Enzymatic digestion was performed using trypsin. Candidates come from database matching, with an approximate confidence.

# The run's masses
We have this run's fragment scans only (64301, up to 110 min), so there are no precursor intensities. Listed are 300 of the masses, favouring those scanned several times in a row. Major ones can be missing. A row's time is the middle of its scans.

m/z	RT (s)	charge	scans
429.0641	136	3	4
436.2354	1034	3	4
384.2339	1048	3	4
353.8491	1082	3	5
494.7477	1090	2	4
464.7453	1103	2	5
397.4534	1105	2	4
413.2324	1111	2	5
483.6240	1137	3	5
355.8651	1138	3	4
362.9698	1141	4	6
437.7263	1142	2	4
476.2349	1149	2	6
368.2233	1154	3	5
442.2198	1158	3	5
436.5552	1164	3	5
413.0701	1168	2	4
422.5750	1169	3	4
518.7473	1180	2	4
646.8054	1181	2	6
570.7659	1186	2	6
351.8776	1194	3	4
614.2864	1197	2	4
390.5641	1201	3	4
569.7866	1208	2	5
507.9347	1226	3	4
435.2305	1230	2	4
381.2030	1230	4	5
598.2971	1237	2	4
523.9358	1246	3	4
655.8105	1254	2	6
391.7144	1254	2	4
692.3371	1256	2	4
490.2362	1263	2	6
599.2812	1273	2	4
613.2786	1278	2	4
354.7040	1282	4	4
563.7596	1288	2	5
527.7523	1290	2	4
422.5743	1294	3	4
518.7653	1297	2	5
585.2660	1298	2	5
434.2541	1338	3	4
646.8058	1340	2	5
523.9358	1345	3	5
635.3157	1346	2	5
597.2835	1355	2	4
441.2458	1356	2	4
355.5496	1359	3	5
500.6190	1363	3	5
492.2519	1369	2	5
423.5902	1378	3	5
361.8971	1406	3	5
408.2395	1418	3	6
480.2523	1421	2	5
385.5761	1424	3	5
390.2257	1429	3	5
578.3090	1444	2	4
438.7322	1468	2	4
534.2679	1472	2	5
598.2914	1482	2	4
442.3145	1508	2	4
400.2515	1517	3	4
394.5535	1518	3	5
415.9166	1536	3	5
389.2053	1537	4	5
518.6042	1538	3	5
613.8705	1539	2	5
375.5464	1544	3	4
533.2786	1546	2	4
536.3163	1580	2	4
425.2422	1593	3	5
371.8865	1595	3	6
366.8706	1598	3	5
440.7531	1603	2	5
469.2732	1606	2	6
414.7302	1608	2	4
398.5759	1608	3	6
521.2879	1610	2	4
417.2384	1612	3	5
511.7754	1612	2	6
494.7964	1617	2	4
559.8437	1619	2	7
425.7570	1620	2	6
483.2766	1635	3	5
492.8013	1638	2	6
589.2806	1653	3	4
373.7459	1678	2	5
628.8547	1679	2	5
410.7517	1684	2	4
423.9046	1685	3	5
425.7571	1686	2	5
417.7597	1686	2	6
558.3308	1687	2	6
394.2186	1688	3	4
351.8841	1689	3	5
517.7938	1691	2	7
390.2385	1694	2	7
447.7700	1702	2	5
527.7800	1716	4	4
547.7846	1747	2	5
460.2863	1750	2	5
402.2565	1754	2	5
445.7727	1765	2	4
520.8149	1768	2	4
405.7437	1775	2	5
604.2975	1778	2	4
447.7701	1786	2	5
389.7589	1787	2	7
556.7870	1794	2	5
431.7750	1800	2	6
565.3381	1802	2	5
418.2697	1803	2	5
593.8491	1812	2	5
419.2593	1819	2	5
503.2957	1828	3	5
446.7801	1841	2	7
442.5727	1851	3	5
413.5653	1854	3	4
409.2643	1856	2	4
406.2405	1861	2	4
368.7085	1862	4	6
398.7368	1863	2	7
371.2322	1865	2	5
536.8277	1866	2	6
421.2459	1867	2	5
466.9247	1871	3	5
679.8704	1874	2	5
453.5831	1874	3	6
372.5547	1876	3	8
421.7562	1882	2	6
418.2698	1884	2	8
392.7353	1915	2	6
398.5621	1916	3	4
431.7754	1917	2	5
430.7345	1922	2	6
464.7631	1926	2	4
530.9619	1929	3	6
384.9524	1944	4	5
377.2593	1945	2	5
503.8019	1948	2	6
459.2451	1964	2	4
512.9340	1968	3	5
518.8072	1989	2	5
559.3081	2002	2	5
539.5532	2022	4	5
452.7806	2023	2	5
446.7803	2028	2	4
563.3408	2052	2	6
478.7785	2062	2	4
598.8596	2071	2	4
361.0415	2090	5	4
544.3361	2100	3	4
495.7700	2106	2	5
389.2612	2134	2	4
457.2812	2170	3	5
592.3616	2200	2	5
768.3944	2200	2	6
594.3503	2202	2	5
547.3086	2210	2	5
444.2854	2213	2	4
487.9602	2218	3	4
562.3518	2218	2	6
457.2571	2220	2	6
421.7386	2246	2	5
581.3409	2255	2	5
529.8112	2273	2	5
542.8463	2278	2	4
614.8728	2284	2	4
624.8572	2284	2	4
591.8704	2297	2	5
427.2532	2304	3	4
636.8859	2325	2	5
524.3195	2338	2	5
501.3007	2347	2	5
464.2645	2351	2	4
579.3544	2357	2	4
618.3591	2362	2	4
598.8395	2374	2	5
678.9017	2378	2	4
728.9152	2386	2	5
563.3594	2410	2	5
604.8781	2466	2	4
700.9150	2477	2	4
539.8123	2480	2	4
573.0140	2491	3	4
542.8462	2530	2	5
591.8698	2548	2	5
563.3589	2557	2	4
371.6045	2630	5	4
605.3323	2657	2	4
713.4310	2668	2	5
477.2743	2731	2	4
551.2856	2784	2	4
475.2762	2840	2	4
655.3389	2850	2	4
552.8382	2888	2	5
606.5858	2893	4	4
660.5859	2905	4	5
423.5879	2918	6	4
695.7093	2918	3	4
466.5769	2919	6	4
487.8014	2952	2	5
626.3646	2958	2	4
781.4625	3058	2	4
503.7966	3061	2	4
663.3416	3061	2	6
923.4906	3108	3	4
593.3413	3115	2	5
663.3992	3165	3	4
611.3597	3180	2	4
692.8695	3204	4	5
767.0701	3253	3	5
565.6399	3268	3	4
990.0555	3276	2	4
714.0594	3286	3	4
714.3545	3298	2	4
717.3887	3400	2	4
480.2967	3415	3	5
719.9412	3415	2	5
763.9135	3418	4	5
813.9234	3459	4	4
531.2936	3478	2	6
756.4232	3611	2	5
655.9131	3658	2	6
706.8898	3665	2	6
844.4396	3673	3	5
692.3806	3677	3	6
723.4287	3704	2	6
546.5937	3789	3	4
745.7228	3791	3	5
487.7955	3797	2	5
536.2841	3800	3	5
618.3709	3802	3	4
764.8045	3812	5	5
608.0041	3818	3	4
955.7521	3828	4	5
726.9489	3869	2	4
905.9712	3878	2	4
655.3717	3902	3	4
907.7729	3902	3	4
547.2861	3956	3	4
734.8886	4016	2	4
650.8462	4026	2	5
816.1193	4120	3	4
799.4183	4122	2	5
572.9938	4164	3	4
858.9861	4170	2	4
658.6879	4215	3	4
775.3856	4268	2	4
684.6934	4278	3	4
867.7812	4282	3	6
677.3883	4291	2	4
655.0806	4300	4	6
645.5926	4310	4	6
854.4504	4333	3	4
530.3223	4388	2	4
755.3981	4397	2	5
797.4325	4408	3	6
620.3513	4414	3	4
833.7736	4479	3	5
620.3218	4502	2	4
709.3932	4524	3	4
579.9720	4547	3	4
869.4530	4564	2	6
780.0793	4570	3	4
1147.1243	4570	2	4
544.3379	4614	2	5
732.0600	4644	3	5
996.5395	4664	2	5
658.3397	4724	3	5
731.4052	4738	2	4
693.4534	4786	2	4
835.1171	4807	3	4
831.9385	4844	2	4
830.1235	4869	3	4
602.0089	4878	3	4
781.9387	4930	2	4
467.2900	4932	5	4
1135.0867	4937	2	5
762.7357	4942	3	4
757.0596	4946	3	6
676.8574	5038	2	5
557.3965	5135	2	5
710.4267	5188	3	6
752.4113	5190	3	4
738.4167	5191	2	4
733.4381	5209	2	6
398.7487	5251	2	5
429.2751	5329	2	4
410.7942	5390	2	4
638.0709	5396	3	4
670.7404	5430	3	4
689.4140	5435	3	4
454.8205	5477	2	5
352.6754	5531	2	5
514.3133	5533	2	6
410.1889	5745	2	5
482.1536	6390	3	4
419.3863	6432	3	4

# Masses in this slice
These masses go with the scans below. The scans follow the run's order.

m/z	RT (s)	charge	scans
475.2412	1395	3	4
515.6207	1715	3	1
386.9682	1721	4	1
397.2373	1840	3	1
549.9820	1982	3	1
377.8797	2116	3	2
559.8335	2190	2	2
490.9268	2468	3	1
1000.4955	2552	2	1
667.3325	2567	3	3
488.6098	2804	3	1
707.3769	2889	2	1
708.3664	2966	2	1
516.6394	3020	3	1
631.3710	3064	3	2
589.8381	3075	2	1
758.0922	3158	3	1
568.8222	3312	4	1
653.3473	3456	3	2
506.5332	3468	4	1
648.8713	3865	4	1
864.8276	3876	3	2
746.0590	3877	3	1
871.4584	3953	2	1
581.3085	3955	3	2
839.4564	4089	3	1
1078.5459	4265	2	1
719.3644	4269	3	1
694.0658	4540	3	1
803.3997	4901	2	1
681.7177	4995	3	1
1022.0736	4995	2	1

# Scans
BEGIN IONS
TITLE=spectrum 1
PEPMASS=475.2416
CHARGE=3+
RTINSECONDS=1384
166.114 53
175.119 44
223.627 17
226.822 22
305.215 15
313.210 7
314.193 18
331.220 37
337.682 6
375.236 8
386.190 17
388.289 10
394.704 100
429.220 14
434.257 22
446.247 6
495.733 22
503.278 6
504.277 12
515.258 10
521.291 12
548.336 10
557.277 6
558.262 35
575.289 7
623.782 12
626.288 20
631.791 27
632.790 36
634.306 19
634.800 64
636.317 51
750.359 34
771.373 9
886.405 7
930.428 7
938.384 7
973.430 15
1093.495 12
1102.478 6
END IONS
Peak assignments: 394.704 is y6 2+; 166.114 is y2 2+; 636.317 is b3; 175.119 is y1; 331.220 is y2; 558.262 is y4-NH3; 750.359 is b4; 434.257 is b1; 495.733 is y8 2+; 314.193 is y2-NH3; 386.190 is y6-NH3 2+; 223.627 is y3 2+; 973.430 is y8-NH3; 305.215 is tag ion; 429.220 is y3-NH3; 1093.495 is b7; 521.291 is b2; 771.373 is y6-NH3; 313.210 is y2-H2O; 575.289 is y4; 886.405 is y7-NH3; 557.277 is y4-H2O; 503.278 is b2-H2O; 446.247 is y3; 337.682 is y5 2+
Matches:
1. [TMTpro]-ESDNVEDRR: 0.99

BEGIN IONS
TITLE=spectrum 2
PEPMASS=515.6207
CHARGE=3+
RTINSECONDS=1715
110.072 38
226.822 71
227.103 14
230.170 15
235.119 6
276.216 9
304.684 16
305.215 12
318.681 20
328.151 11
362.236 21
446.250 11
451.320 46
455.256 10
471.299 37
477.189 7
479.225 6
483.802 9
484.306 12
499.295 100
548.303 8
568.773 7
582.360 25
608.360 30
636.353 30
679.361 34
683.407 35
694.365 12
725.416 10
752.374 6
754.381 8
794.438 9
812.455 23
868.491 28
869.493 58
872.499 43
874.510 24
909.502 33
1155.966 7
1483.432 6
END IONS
Peak assignments: 499.295 is b2; 451.320 is y1; 110.072 is immonium H; 471.299 is a2; 683.407 is y3; 909.502 is y5; 636.353 is b3; 608.360 is a3; 582.360 is y2; 812.455 is y4; 362.236 is b1; 318.681 is b3 2+; 227.103 is internal-PE; 305.215 is tag ion; 328.151 is internal-PET; 446.250 is y5-H2O 2+; 455.256 is y5 2+; 794.438 is y4-H2O; 235.119 is internal-HP
Matches:
1. [TMTpro]-GHHPETMK[TMTpro]: 0.99

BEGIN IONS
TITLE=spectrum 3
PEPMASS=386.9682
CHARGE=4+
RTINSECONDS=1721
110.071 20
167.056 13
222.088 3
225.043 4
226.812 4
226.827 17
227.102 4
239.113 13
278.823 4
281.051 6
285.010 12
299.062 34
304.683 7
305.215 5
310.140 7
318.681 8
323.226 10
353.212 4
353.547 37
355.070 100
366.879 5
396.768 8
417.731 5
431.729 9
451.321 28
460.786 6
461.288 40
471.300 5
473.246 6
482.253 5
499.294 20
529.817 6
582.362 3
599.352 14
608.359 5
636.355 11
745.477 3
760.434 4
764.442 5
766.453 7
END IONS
The same neutral mass as scan 2, in a different charge state and at about the same time. Shared peaks include scan 2's b2, b3, b3 2+, y1 and y2.
Peak assignments: 451.321 is y1; 110.071 is immonium H; 499.294 is b2; 636.355 is b3; 431.729 is b5 2+; 318.681 is b3 2+; 473.246 is b6-H2O 2+; 471.300 is a2; 482.253 is b6 2+; 305.215 is tag ion; 608.359 is a3; 582.362 is y2
Matches:
1. [TMTpro]-GHHPETMK[TMTpro]: 0.98

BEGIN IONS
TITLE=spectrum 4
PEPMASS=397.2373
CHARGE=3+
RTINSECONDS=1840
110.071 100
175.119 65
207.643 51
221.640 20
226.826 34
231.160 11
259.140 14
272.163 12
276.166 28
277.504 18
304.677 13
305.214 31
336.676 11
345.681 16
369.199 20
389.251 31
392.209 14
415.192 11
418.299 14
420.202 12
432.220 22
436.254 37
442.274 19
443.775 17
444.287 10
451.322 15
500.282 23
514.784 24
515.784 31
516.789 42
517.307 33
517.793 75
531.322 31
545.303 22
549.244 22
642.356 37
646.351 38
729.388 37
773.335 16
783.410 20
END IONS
Peak assignments: 175.119 is y1; 642.356 is y5; 729.388 is y6; 305.214 is tag ion; 531.322 is b2-NH3; 432.220 is y3; 545.303 is y4; 443.775 is b5 2+; 231.160 is b1 2+; 415.192 is y3-NH3
Matches:
1. [TMTpro]-RSPLQER: 0.98
Apparently also in the isolation window: [TMTpro]-HTM[Oxidation]IHEQITR, 4+, precursor 397.22. Ions: 276.166 is y2; 389.251 is y3; 517.307 is y4; 646.351 is y5; 783.410 is y6

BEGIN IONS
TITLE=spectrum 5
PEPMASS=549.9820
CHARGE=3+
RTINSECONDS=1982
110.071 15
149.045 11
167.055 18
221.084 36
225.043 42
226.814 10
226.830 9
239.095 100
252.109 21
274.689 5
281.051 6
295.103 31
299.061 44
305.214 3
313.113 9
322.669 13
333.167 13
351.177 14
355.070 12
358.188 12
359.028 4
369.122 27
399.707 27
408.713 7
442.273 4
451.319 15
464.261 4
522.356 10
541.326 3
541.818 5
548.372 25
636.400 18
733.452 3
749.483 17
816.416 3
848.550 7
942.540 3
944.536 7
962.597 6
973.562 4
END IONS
Peak assignments: 399.707 is b5-H2O 2+; 548.372 is y2; 451.319 is y1; 110.071 is immonium H; 322.669 is b3 2+; 358.188 is b4 2+; 408.713 is b5 2+; 274.689 is y2 2+; 442.273 is b1; 305.214 is tag ion; 816.416 is b5; 733.452 is y4
Matches:
1. [TMTpro]-HSDATVGQPK[TMTpro]: 0.99

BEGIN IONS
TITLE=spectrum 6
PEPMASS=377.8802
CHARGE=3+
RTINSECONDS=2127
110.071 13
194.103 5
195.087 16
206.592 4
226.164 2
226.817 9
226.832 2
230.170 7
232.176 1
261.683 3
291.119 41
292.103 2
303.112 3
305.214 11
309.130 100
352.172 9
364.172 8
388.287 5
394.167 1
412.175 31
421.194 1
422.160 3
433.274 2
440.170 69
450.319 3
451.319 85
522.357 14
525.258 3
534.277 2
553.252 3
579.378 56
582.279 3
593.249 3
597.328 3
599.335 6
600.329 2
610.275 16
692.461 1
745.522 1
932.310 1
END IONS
Peak assignments: 309.130 is b3; 451.319 is y1; 440.170 is b4; 579.378 is y3; 291.119 is b3-H2O; 412.175 is a4; 195.087 is b2; 610.275 is b6; 522.357 is y2; 110.071 is immonium H; 305.214 is tag ion; 422.160 is b4-H2O; 525.258 is a5; 582.279 is a6; 303.112 is internal-GNM; 553.252 is b5; 593.249 is b6-NH3; 261.683 is y2 2+; 292.103 is b3-NH3; 226.164 is y1 2+; 692.461 is y4
Matches:
1. HGNMLGAK[TMTpro]: 0.99

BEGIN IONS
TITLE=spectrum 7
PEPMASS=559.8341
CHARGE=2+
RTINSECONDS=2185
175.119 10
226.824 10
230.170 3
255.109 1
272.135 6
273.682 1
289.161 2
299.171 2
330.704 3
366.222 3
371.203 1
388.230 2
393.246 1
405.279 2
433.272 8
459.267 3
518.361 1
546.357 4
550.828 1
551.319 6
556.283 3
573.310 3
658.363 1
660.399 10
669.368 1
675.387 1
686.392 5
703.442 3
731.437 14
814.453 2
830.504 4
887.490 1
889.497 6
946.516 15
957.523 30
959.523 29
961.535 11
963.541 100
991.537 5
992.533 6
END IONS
Peak assignments: 731.437 is b4; 660.399 is b3; 175.119 is y1; 433.272 is b1; 272.135 is y2-NH3; 551.319 is prec-NH3 2+; 686.392 is y6; 546.357 is b2; 830.504 is b5; 556.283 is y5-NH3; 459.267 is y4; 573.310 is y5; 703.442 is a4; 388.230 is y3; 289.161 is y2; 299.171 is internal-LNA; 405.279 is a1; 371.203 is y3-NH3; 669.368 is y6-NH3; 550.828 is prec-H2O 2+; 518.361 is a2
Matches:
1. [TMTpro]-QLNAVNR: 0.99

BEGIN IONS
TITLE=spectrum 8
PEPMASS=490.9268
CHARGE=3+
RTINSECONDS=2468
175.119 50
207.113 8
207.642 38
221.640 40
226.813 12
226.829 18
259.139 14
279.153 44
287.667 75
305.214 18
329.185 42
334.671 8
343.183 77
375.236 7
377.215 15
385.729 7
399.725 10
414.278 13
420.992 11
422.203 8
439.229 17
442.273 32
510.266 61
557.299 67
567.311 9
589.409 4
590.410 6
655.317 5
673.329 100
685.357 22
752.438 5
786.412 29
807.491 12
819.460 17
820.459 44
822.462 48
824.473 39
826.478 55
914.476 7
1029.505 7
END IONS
Peak assignments: 673.329 is y5; 343.183 is b3 2+; 557.299 is b2; 510.266 is y4; 175.119 is y1; 279.153 is b2 2+; 221.640 is b1 2+; 442.273 is b1; 786.412 is y6; 685.357 is b3; 305.214 is tag ion; 439.229 is y3; 259.139 is y2-NH3; 414.278 is a1; 399.725 is b4 2+; 334.671 is b3-NH3 2+; 422.203 is y3-NH3; 914.476 is y7; 1029.505 is y8; 655.317 is y5-H2O
Matches:
1. [TMTpro]-HDQIYAYTR: 0.99

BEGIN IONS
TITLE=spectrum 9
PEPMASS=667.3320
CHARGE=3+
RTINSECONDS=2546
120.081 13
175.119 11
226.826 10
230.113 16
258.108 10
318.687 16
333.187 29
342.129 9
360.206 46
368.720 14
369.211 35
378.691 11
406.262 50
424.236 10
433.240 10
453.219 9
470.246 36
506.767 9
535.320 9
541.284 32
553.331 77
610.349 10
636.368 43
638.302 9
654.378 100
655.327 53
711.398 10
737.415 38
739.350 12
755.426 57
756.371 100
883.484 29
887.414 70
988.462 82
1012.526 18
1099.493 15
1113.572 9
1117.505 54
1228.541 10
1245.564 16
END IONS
Peak assignments: 654.378 is b3; 756.371 is y7; 988.462 is y9; 553.331 is b2; 887.414 is y8; 755.426 is b4; 1117.505 is y10; 655.327 is y6; 406.262 is b1; 636.368 is b3-H2O; 737.415 is b4-H2O; 470.246 is y4; 541.284 is y5; 883.484 is b5; 333.187 is y3; 1012.526 is b6; 1245.564 is y11; 230.113 is internal-TQ; 1099.493 is y10-H2O; 120.081 is immonium F; 739.350 is y7-NH3; 378.691 is y7 2+; 175.119 is y1; 258.108 is internal-QE; 1228.541 is y11-NH3; 453.219 is y4-NH3; 535.320 is b2-H2O; 638.302 is y6-NH3; 1113.572 is b7
Matches:
1. [TMTpro]-TFTTQETMTNAHSAR: 0.99

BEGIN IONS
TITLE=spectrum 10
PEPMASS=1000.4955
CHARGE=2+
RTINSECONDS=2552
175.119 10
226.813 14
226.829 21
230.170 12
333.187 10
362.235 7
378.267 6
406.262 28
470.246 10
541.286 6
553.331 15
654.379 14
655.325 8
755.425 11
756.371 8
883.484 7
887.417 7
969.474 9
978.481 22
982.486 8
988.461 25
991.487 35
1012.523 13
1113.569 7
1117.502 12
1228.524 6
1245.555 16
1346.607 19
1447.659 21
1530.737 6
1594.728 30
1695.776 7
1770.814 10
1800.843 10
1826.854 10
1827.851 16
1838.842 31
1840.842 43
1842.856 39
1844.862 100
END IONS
The same neutral mass as scan 9, at another charge and at about the same time. Recurring here: that scan's y4, y5, y6, y7, y8, y9, y10 and y11.
Peak assignments: 991.487 is prec-H2O 2+; 1594.728 is y14; 406.262 is b1; 988.461 is y9; 1447.659 is y13; 1346.607 is y12; 1245.555 is y11; 553.331 is b2; 654.379 is b3; 1012.523 is b6; 1117.502 is y10; 755.425 is b4; 333.187 is y3; 470.246 is y4; 175.119 is y1; 756.371 is y7; 655.325 is y6; 883.484 is b5; 887.417 is y8; 1113.569 is b7; 1530.737 is b11; 541.286 is y5; 378.267 is a1; 1228.524 is y11-NH3
Matches:
1. [TMTpro]-TFTTQETMTNAHSAR: 0.99

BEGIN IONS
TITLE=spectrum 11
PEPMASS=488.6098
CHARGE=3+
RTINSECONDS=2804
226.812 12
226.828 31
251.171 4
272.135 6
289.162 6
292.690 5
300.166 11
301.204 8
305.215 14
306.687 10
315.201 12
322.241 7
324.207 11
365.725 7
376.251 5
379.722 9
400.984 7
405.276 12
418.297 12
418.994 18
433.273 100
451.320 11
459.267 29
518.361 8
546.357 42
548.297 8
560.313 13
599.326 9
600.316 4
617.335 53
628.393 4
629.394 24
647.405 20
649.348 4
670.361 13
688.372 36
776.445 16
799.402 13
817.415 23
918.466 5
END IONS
Peak assignments: 433.273 is b1; 617.335 is y6; 546.357 is b2; 688.372 is y7; 459.267 is y4; 629.394 is b3-H2O; 817.415 is y8; 647.405 is b3; 776.445 is b4; 305.215 is tag ion; 799.402 is y8-H2O; 670.361 is y7-H2O; 560.313 is y5; 405.276 is a1; 300.166 is y6-H2O 2+; 599.326 is y6-H2O; 518.361 is a2; 272.135 is y2-NH3; 289.162 is y2; 918.466 is y9
Matches:
1. [TMTpro]-QLTEAGTGLNR: 0.99

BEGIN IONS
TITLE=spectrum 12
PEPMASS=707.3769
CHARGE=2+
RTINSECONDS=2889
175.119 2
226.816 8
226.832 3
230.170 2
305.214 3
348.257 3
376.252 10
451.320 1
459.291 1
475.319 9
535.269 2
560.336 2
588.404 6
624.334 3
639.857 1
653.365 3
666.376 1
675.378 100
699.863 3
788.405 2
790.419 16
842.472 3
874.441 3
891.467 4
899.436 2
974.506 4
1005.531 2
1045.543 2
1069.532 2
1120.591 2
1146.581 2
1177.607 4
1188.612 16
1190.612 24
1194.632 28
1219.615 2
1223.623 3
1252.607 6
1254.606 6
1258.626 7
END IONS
Peak assignments: 675.378 is prec-CH4SO 2+; 790.419 is y7; 376.252 is b1; 974.506 is y9-CH4SO; 891.467 is y8; 874.441 is y8-NH3; 348.257 is a1; 842.472 is b6-CH4SO; 305.214 is tag ion; 624.334 is b3; 560.336 is b3-CH4SO; 175.119 is y1; 1005.531 is b7-CH4SO; 1069.532 is b7; 459.291 is b2-CH4SO
Matches:
1. [TMTpro]-AM[Oxidation]TPANYIGR: 0.90

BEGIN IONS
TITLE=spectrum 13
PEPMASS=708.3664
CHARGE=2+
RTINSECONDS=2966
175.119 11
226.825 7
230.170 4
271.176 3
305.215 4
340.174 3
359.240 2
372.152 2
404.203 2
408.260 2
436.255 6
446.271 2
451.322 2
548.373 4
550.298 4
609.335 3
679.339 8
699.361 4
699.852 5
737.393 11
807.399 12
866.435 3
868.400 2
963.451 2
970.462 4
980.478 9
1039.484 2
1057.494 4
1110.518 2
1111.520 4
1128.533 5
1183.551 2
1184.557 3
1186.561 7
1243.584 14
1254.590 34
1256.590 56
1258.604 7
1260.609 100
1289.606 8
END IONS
Peak assignments: 807.399 is b4; 737.393 is y6; 175.119 is y1; 980.478 is y8; 679.339 is b3; 436.255 is b1; 699.852 is prec-NH3 2+; 1128.533 is b7; 699.361 is prec-H2O 2+; 550.298 is b2; 970.462 is b5; 1057.494 is b6; 305.215 is tag ion; 609.335 is y5; 271.176 is y2-NH3; 866.435 is y7; 963.451 is y8-NH3; 446.271 is y4; 1110.518 is b7-H2O; 359.240 is y3; 372.152 is internal-NEQ; 408.260 is a1; 1039.484 is b6-H2O
Matches:
1. [TMTpro]-MNEQYSALR: 0.99

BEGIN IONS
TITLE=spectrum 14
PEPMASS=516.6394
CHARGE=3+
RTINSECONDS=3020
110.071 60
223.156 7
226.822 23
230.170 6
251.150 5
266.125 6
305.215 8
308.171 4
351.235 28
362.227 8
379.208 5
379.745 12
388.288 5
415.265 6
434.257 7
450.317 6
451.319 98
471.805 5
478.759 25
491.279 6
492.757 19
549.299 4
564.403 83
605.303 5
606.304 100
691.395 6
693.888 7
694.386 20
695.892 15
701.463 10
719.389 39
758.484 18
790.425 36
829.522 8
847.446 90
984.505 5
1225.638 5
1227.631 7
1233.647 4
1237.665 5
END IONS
Peak assignments: 606.304 is b3; 451.319 is y1; 847.446 is b6; 564.403 is y2; 110.071 is immonium H; 719.389 is b4; 790.425 is b5; 351.235 is y3 2+; 492.757 is b7 2+; 758.484 is y4; 379.745 is y4 2+; 701.463 is y3; 829.522 is y5; 305.215 is tag ion; 434.257 is b1; 223.156 is internal-HL-CO; 691.395 is a4; 491.279 is b2; 266.125 is internal-AGH; 415.265 is y5 2+; 471.805 is y6 2+; 251.150 is internal-HL; 984.505 is b7; 379.208 is internal-IAGH; 549.299 is b8 2+; 308.171 is internal-GHL
Matches:
1. [TMTpro]-EGDIAGHLK[TMTpro]: 0.99

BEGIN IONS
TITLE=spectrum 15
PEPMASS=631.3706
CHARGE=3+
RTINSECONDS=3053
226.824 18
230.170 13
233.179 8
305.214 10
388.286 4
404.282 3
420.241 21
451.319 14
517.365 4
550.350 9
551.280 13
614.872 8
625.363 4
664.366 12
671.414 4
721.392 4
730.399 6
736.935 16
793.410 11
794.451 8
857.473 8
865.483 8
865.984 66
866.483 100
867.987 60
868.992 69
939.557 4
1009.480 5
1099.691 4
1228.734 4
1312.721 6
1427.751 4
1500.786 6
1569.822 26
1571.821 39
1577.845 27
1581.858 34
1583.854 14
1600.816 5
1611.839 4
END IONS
Peak assignments: 420.241 is b1; 736.935 is y7 2+; 451.319 is y1; 551.280 is b2; 664.366 is b3; 793.410 is b4; 305.214 is tag ion; 550.350 is y4 2+; 614.872 is y5 2+; 1009.480 is b6; 671.414 is y6 2+; 625.363 is prec-H2O 3+; 721.392 is b7 2+; 1099.691 is y4; 1228.734 is y5
Matches:
1. [TMTpro]-DMIESEK[TMTpro]K[TMTpro]: 0.99

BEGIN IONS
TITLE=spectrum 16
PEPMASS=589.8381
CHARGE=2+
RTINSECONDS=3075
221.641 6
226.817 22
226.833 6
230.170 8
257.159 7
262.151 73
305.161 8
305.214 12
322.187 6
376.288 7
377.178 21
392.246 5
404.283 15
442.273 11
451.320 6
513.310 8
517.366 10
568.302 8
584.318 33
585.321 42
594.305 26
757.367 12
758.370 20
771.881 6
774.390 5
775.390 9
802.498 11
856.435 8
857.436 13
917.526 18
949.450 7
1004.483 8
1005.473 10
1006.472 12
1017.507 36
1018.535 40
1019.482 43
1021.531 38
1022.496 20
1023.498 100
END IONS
Peak assignments: 262.151 is y2; 377.178 is y3; 758.370 is y7-NH3; 917.526 is b6; 404.283 is b1; 305.214 is tag ion; 802.498 is b5; 517.366 is b2; 775.390 is y7; 376.288 is a1
Matches:
1. [TMTpro]-VLAVDDSR: 0.95

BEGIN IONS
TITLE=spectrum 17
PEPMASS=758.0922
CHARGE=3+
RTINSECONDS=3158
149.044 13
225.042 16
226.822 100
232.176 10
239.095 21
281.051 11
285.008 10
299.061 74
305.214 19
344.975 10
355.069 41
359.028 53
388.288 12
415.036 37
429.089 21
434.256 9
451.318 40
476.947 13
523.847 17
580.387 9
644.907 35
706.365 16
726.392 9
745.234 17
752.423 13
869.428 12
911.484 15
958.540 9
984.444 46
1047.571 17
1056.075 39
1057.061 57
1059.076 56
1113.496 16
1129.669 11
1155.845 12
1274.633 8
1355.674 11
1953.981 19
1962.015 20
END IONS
Peak assignments: 451.318 is y1; 644.907 is y5 2+; 305.214 is tag ion; 523.847 is y3 2+; 706.365 is b4; 1113.496 is b7; 911.484 is b10 2+; 869.428 is b5; 434.256 is b1; 580.387 is y4 2+
Matches:
1. [TMTpro]-ENGTYN[Deamidated]EIYK[TMTpro]K[TMTpro]: 0.99

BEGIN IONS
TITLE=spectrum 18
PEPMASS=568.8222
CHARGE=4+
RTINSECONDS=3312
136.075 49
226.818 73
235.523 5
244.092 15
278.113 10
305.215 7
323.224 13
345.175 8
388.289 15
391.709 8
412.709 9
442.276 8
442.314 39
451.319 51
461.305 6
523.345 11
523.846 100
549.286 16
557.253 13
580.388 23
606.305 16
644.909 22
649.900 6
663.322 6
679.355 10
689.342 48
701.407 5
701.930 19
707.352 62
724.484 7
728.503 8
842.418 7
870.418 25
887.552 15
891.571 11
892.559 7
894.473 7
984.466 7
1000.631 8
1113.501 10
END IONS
The same neutral mass as scan 17, in a different charge state, but 3 min later. A modification may sit on another residue here, which would move the fragments between the two sites. The peaks in common include that scan's b7, y1, y3 2+, y4 2+ and y5 2+.
Peak assignments: 523.846 is y3 2+; 707.352 is b4; 451.319 is y1; 136.075 is immonium Y; 689.342 is b4-H2O; 442.314 is y2 2+; 870.418 is b5; 580.388 is y4 2+; 644.909 is y5 2+; 701.930 is y6 2+; 549.286 is b2; 606.305 is b3; 244.092 is internal-NE; 1113.501 is b7; 679.355 is a4; 278.113 is internal-YN; 984.466 is b6; 305.215 is tag ion; 842.418 is a5
Matches:
1. [TMTpro]-EN[Deamidated]GTYNEIYK[TMTpro]K[TMTpro]: 0.98

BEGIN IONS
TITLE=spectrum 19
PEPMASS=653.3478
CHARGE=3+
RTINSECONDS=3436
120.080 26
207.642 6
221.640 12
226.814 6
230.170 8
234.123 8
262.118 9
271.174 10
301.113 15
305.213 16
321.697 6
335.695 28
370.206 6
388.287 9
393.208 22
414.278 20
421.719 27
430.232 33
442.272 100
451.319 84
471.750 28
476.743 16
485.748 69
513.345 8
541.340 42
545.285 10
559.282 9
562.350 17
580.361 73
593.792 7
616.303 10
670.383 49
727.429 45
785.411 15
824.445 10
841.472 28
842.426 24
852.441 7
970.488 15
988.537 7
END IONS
Peak assignments: 442.272 is b1; 451.319 is y1; 580.361 is y2; 485.748 is b6 2+; 670.383 is b3; 727.429 is y3; 541.340 is b2; 841.472 is y4; 335.695 is b3 2+; 421.719 is b5 2+; 120.080 is immonium F; 842.426 is b5; 393.208 is b4 2+; 414.278 is a1; 562.350 is y2-H2O; 305.213 is tag ion; 476.743 is b6-H2O 2+; 785.411 is b4; 970.488 is b6; 301.113 is internal-N[Deamidated]GQ; 221.640 is b1 2+; 616.303 is b8 2+; 824.445 is y4-NH3; 271.174 is b2 2+; 262.118 is internal-FN; 559.282 is b7 2+; 513.345 is a2; 234.123 is internal-FN-CO; 988.537 is y5
Matches:
1. [TMTpro]-HVEN[Deamidated]GQFNFEK[TMTpro]: 0.99

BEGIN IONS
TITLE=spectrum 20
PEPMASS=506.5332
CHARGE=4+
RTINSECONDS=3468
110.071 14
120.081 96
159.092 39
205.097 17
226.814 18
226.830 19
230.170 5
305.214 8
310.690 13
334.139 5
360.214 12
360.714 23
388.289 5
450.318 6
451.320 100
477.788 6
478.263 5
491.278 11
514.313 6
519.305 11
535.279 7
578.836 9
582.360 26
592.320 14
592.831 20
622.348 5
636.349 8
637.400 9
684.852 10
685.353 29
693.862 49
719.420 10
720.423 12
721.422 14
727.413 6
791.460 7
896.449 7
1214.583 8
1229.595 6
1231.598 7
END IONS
Peak assignments: 451.320 is y1; 693.862 is b10 2+; 159.092 is immonium W; 685.353 is b10-NH3 2+; 592.831 is b8 2+; 310.690 is y2-NH3 2+; 519.305 is b7-H2O 2+; 491.278 is b2; 684.852 is b10-H2O 2+; 637.400 is y2; 305.214 is tag ion; 636.349 is b9 2+; 535.279 is y6 2+; 477.788 is b6 2+
Matches:
1. [TMTpro]-GEPRPLTESDWK[TMTpro]: 0.99

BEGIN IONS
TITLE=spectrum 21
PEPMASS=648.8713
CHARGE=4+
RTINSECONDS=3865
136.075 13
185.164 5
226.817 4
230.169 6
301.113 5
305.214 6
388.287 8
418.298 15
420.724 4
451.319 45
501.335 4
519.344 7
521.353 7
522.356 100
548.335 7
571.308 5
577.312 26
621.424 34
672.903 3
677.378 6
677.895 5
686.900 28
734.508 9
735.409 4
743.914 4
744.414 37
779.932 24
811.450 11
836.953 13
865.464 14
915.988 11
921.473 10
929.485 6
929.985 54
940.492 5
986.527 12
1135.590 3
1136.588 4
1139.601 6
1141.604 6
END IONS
Peak assignments: 522.356 is y2; 929.985 is b11 2+; 451.319 is y1; 744.414 is b7 2+; 621.424 is y3; 686.900 is b6 2+; 779.932 is b8 2+; 418.298 is b1; 865.464 is b10 2+; 136.075 is immonium Y; 836.953 is b9 2+; 986.527 is b12 2+; 811.450 is b4; 921.473 is b11-NH3 2+; 734.508 is y4; 548.335 is internal-K[TMTpro]D; 519.344 is b2; 305.214 is tag ion; 677.378 is internal-EK[TMTpro]D; 940.492 is b5; 301.113 is internal-DAN; 677.895 is b6-H2O 2+; 501.335 is b2-H2O; 735.409 is b7-H2O 2+
Matches:
1. [TMTpro]-ITEYEK[TMTpro]DANGELVAK[TMTpro]: 0.99

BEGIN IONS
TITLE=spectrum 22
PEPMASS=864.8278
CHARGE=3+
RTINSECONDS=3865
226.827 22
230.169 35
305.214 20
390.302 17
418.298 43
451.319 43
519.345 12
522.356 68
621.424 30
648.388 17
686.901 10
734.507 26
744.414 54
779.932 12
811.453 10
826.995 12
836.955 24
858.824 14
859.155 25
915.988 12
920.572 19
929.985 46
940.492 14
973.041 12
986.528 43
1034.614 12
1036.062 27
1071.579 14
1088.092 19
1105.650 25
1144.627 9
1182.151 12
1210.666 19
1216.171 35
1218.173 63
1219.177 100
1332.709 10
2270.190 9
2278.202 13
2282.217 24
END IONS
Same neutral mass as scan 21, in a different charge state and at about the same time. Recurring here: that scan's b8 2+, b9 2+, b11 2+, b12 2+, y1, y2, y3 and y4.
Peak assignments: 522.356 is y2; 744.414 is b7 2+; 929.985 is b11 2+; 986.528 is b12 2+; 418.298 is b1; 451.319 is y1; 621.424 is y3; 1036.062 is b13 2+; 734.507 is y4; 1105.650 is y8; 859.155 is prec-NH3 3+; 836.955 is b9 2+; 305.214 is tag ion; 920.572 is y6; 1088.092 is y14 2+; 648.388 is b3; 390.302 is a1; 858.824 is prec-H2O 3+; 940.492 is b5; 1071.579 is b14 2+; 1034.614 is y7; 779.932 is b8 2+; 973.041 is y12 2+; 826.995 is y10 2+; 519.345 is b2; 686.901 is b6 2+; 811.453 is b4
Matches:
1. [TMTpro]-ITEYEK[TMTpro]DANGELVAK[TMTpro]: 0.99

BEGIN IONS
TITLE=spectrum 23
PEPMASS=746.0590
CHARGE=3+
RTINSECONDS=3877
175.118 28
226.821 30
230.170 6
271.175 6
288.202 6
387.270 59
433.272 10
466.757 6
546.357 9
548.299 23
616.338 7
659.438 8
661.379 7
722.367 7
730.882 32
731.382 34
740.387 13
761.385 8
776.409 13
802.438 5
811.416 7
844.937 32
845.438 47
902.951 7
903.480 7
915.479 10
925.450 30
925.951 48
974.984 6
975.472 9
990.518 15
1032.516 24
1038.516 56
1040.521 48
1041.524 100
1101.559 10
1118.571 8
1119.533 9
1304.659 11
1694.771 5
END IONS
Peak assignments: 387.270 is y3; 925.951 is b13 2+ 13C; 845.438 is y14 2+ 13C; 731.382 is y12 2+ 13C; 844.937 is y14 2+; 730.882 is y12 2+; 925.450 is b13 2+; 175.118 is y1; 548.299 is b2; 990.518 is y9; 740.387 is prec-NH3 3+; 776.409 is b4; 1304.659 is y11; 915.479 is b5-NH3; 1101.559 is b6-NH3; 433.272 is b1; 761.385 is b10 2+; 903.480 is y8; 722.367 is y12-NH3 2+; 661.379 is b3; 616.338 is y5; 466.757 is b5 2+; 271.175 is y2-NH3; 974.984 is b14 2+; 288.202 is y2; 802.438 is y7
Matches:
1. [TMTpro]-QDIDRWQSTSVNDVLR: 0.99

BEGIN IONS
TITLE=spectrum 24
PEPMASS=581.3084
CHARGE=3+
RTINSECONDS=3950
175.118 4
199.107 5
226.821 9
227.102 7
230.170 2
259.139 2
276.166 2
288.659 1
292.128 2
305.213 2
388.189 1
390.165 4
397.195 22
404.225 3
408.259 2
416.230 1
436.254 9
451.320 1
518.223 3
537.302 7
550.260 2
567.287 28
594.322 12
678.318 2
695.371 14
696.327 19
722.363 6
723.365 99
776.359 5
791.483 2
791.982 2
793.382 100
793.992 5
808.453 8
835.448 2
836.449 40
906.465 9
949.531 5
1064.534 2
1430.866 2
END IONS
Peak assignments: 793.382 is y6; 723.365 is b4; 836.449 is b5; 567.287 is y4; 397.195 is y6 2+; 696.327 is y5; 695.371 is a4; 594.322 is b3; 436.254 is b1; 906.465 is y7; 808.453 is a5; 537.302 is b2; 227.102 is internal-PE; 776.359 is y6-NH3; 199.107 is internal-PE-CO; 949.531 is b6; 175.118 is y1; 390.165 is internal-PEY; 518.223 is internal-PEYQ; 404.225 is y3; 678.318 is y5-H2O; 276.166 is y2; 550.260 is y4-NH3; 292.128 is internal-YQ; 305.213 is tag ion; 259.139 is y2-NH3; 408.259 is a1; 388.189 is y6-H2O 2+
Matches:
1. [TMTpro]-MTGEILPEYQTR: 0.99

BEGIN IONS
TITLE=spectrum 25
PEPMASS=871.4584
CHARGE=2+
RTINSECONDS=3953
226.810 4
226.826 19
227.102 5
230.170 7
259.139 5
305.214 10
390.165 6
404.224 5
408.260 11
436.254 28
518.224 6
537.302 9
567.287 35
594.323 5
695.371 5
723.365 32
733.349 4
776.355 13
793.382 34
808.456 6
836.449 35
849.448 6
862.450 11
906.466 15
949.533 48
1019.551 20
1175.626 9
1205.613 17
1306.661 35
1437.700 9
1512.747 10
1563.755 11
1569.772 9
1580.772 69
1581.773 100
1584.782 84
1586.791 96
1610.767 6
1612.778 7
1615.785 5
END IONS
Same neutral mass as scan 24, at another charge and at about the same time. Recurring here: that scan's b3, b4, b5, b6, y3, y4, y6 and y7.
Peak assignments: 949.533 is b6; 836.449 is b5; 1306.661 is y11; 567.287 is y4; 793.382 is y6; 723.365 is b4; 436.254 is b1; 1019.551 is y8; 1205.613 is y10; 906.466 is y7; 776.355 is y6-NH3; 408.260 is a1; 862.450 is prec-H2O 2+; 305.214 is tag ion; 1175.626 is b8; 537.302 is b2; 518.224 is internal-PEYQ; 390.165 is internal-PEY; 808.456 is a5; 695.371 is a4; 594.323 is b3; 227.102 is internal-PE; 259.139 is y2-NH3; 404.224 is y3
Matches:
1. [TMTpro]-MTGEILPEYQTR: 0.99

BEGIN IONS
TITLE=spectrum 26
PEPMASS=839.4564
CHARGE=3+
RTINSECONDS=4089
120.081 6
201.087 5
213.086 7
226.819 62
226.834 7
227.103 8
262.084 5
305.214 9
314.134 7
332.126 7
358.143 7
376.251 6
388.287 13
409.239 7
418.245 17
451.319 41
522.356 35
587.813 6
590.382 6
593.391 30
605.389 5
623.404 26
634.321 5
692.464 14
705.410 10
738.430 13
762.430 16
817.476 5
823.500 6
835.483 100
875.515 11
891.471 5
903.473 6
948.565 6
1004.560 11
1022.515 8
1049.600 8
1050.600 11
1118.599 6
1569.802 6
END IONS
Peak assignments: 835.483 is y5; 451.319 is y1; 522.356 is y2; 623.404 is y3; 418.245 is y5 2+; 738.430 is y4; 305.214 is tag ion; 1022.515 is b6; 409.239 is y5-H2O 2+; 213.086 is internal-PD; 314.134 is internal-PDT; 332.126 is b3; 948.565 is y6; 120.081 is immonium F; 817.476 is y5-H2O; 605.389 is y3-H2O; 201.087 is internal-AE
Matches:
1. MAEEEK[TMTpro]TAGGLFIPDTAK[TMTpro]: 0.90

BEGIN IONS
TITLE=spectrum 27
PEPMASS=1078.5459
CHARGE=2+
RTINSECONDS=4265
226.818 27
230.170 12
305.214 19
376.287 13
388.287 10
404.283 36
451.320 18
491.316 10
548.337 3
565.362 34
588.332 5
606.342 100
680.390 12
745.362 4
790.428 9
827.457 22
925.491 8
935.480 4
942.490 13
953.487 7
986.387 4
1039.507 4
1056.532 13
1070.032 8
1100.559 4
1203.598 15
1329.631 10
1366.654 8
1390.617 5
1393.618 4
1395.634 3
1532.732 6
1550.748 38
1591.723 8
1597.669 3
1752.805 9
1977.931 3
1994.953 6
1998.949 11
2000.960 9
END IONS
Peak assignments: 606.342 is b3; 1550.748 is y10; 404.283 is b1; 565.362 is y2; 827.457 is y4; 305.214 is tag ion; 451.320 is y1; 1203.598 is y7; 376.287 is a1; 942.490 is y5; 1056.532 is y6; 680.390 is y3; 491.316 is b2; 1329.631 is b9; 790.428 is b5; 1752.805 is y12; 1366.654 is y8; 1591.723 is b11; 1070.032 is prec-NH3 2+; 925.491 is a6; 953.487 is b6; 1532.732 is y10-H2O; 588.332 is b3-H2O; 1100.559 is b7; 1039.507 is y6-NH3; 935.480 is b6-H2O; 548.337 is y2-NH3
Matches:
1. [TMTpro]-VSDPSYFNDFDNK[TMTpro]: 0.99

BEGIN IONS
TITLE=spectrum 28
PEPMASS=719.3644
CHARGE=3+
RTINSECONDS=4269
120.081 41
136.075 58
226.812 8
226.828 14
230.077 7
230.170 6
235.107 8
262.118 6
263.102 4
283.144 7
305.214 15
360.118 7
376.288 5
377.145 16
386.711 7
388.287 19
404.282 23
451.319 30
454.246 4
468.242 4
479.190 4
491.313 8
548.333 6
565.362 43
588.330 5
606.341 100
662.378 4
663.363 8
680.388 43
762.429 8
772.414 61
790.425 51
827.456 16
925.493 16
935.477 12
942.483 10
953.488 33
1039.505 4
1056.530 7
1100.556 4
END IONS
The same neutral mass as scan 27, at another charge and at about the same time. The peaks in common include scan 27's b6, b7, y1, y2, y3, y4, y5 and y6.
Peak assignments: 606.341 is b3; 772.414 is b5-H2O; 136.075 is immonium Y; 790.425 is b5; 680.388 is y3; 565.362 is y2; 120.081 is immonium F; 953.488 is b6; 451.319 is y1; 404.282 is b1; 827.456 is y4; 925.493 is a6; 377.145 is internal-FND; 305.214 is tag ion; 935.477 is b6-H2O; 942.483 is y5; 762.429 is a5; 491.313 is b2; 663.363 is y3-NH3; 235.107 is internal-DF-CO; 1056.530 is y6; 230.077 is internal-ND; 262.118 is internal-FN; 548.333 is y2-NH3; 376.288 is a1; 588.330 is b3-H2O; 662.378 is y3-H2O; 1100.556 is b7; 263.102 is internal-DF; 1039.505 is y6-NH3
Matches:
1. [TMTpro]-VSDPSYFNDFDNK[TMTpro]: 0.99

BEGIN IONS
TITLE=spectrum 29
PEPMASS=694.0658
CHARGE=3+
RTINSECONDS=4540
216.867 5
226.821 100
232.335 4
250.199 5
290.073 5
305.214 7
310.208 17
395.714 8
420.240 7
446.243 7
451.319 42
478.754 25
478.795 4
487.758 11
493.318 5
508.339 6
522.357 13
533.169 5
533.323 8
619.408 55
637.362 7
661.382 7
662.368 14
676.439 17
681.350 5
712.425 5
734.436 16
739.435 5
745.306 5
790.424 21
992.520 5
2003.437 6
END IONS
Peak assignments: 619.408 is y3; 451.319 is y1; 790.424 is b4; 310.208 is y3 2+; 734.436 is y4; 662.368 is b3; 522.357 is y2; 533.323 is b2; 420.240 is b1; 305.214 is tag ion; 992.520 is b6
Matches:
1. [TMTpro]-DLQ[Deamidated]QTTQLLDPAK[TMTpro]: 0.75
2. [TMTpro]-DLQQ[Deamidated]TTQLLDPAK[TMTpro]: 0.20

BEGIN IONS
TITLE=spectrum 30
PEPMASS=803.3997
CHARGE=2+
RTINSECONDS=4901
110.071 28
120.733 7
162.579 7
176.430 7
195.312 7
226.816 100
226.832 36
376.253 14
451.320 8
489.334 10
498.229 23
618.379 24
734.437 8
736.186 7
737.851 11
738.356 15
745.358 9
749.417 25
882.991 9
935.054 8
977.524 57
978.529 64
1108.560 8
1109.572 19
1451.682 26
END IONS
Peak assignments: 978.529 is b6 13C; 977.524 is b6; 110.071 is immonium H; 749.417 is b4; 618.379 is b3; 498.229 is y5; 738.356 is b11 2+ 13C; 376.253 is b1; 737.851 is b11 2+; 489.334 is b2; 1108.560 is b7
Matches:
1. [TMTpro]-ALEMIDMHGGDL: 0.99

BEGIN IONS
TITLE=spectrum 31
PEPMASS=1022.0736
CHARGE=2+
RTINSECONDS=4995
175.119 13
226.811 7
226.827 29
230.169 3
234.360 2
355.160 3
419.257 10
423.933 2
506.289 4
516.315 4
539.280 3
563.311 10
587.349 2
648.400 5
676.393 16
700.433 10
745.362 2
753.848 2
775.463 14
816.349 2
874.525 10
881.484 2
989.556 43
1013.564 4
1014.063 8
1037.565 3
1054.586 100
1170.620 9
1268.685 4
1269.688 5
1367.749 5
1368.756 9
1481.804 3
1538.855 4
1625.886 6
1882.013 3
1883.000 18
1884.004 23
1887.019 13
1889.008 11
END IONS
Peak assignments: 1054.586 is y9; 989.556 is b7; 676.393 is b4; 775.463 is b5; 175.119 is y1; 563.311 is b3; 419.257 is b1; 874.525 is b6; 700.433 is y6; 1014.063 is prec-NH3 2+ 13C; 648.400 is a4; 1367.749 is y12; 1269.688 is y11 13C; 1013.564 is prec-NH3 2+; 506.289 is b2; 1268.685 is y11; 516.315 is y4; 539.280 is internal-PQELA; 1037.565 is y9-NH3; 355.160 is internal-PQE; 587.349 is y5
Matches:
1. [TMTpro]-NSGIVVDPQELALLDR: 0.99

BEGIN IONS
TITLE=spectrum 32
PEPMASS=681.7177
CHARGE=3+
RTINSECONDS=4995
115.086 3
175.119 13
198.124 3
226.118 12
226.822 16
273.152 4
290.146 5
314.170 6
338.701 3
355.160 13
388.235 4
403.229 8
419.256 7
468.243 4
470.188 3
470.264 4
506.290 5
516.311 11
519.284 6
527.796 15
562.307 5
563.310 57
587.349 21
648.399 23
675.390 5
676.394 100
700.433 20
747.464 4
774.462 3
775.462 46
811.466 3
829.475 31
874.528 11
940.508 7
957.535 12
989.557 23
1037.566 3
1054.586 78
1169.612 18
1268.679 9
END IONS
The same neutral mass as scan 31, at another charge and at about the same time. Recurring here: scan 31's b6, b7, y1, y4, y5, y6, y9 and y11.
Peak assignments: 676.394 is b4; 1054.586 is y9; 563.310 is b3; 775.462 is b5; 829.475 is y7; 648.399 is a4; 989.557 is b7; 587.349 is y5; 700.433 is y6; 1169.612 is y10; 527.796 is y9 2+; 355.160 is internal-PQE; 175.119 is y1; 957.535 is y8; 226.118 is internal-PQ; 516.311 is y4; 874.528 is b6; 1268.679 is y11; 403.229 is y3; 940.508 is y8-NH3; 419.256 is b1; 314.170 is internal-VVD; 519.284 is y9-NH3 2+; 506.290 is b2; 290.146 is y2; 468.243 is internal-PQEL; 470.264 is y8-H2O 2+; 747.464 is a5; 198.124 is internal-PQ-CO; 470.188 is internal-DPQE; 1037.566 is y9-NH3; 811.466 is y7-H2O
Matches:
1. [TMTpro]-NSGIVVDPQELALLDR: 0.99

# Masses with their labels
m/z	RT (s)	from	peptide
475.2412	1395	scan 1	[TMTpro]-ESDNVEDRR
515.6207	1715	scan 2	[TMTpro]-GHHPETMK[TMTpro]
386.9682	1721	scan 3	[TMTpro]-GHHPETMK[TMTpro]
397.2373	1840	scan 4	[TMTpro]-RSPLQER
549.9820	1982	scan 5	[TMTpro]-HSDATVGQPK[TMTpro]
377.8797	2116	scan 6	HGNMLGAK[TMTpro]
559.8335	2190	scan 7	[TMTpro]-QLNAVNR
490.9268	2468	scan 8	[TMTpro]-HDQIYAYTR
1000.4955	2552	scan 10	[TMTpro]-TFTTQETMTNAHSAR
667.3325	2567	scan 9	[TMTpro]-TFTTQETMTNAHSAR
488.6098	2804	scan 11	[TMTpro]-QLTEAGTGLNR
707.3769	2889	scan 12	[TMTpro]-AM[Oxidation]TPANYIGR
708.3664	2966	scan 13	[TMTpro]-MNEQYSALR
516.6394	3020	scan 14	[TMTpro]-EGDIAGHLK[TMTpro]
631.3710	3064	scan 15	[TMTpro]-DMIESEK[TMTpro]K[TMTpro]
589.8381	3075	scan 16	[TMTpro]-VLAVDDSR
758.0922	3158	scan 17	[TMTpro]-ENGTYN[Deamidated]EIYK[TMTpro]K[TMTpro]
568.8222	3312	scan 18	[TMTpro]-EN[Deamidated]GTYNEIYK[TMTpro]K[TMTpro]
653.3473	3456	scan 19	[TMTpro]-HVEN[Deamidated]GQFNFEK[TMTpro]
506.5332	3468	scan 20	[TMTpro]-GEPRPLTESDWK[TMTpro]
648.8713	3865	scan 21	[TMTpro]-ITEYEK[TMTpro]DANGELVAK[TMTpro]
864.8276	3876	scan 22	[TMTpro]-ITEYEK[TMTpro]DANGELVAK[TMTpro]
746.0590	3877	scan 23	[TMTpro]-QDIDRWQSTSVNDVLR
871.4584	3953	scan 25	[TMTpro]-MTGEILPEYQTR
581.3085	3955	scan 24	[TMTpro]-MTGEILPEYQTR
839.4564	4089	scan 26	MAEEEK[TMTpro]TAGGLFIPDTAK[TMTpro]
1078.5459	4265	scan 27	[TMTpro]-VSDPSYFNDFDNK[TMTpro]
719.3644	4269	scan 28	[TMTpro]-VSDPSYFNDFDNK[TMTpro]
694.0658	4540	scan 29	[TMTpro]-DLQ[Deamidated]QTTQLLDPAK[TMTpro] (site uncertain)
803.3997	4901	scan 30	[TMTpro]-ALEMIDMHGGDL
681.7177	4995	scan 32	[TMTpro]-NSGIVVDPQELALLDR
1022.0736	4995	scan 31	[TMTpro]-NSGIVVDPQELALLDR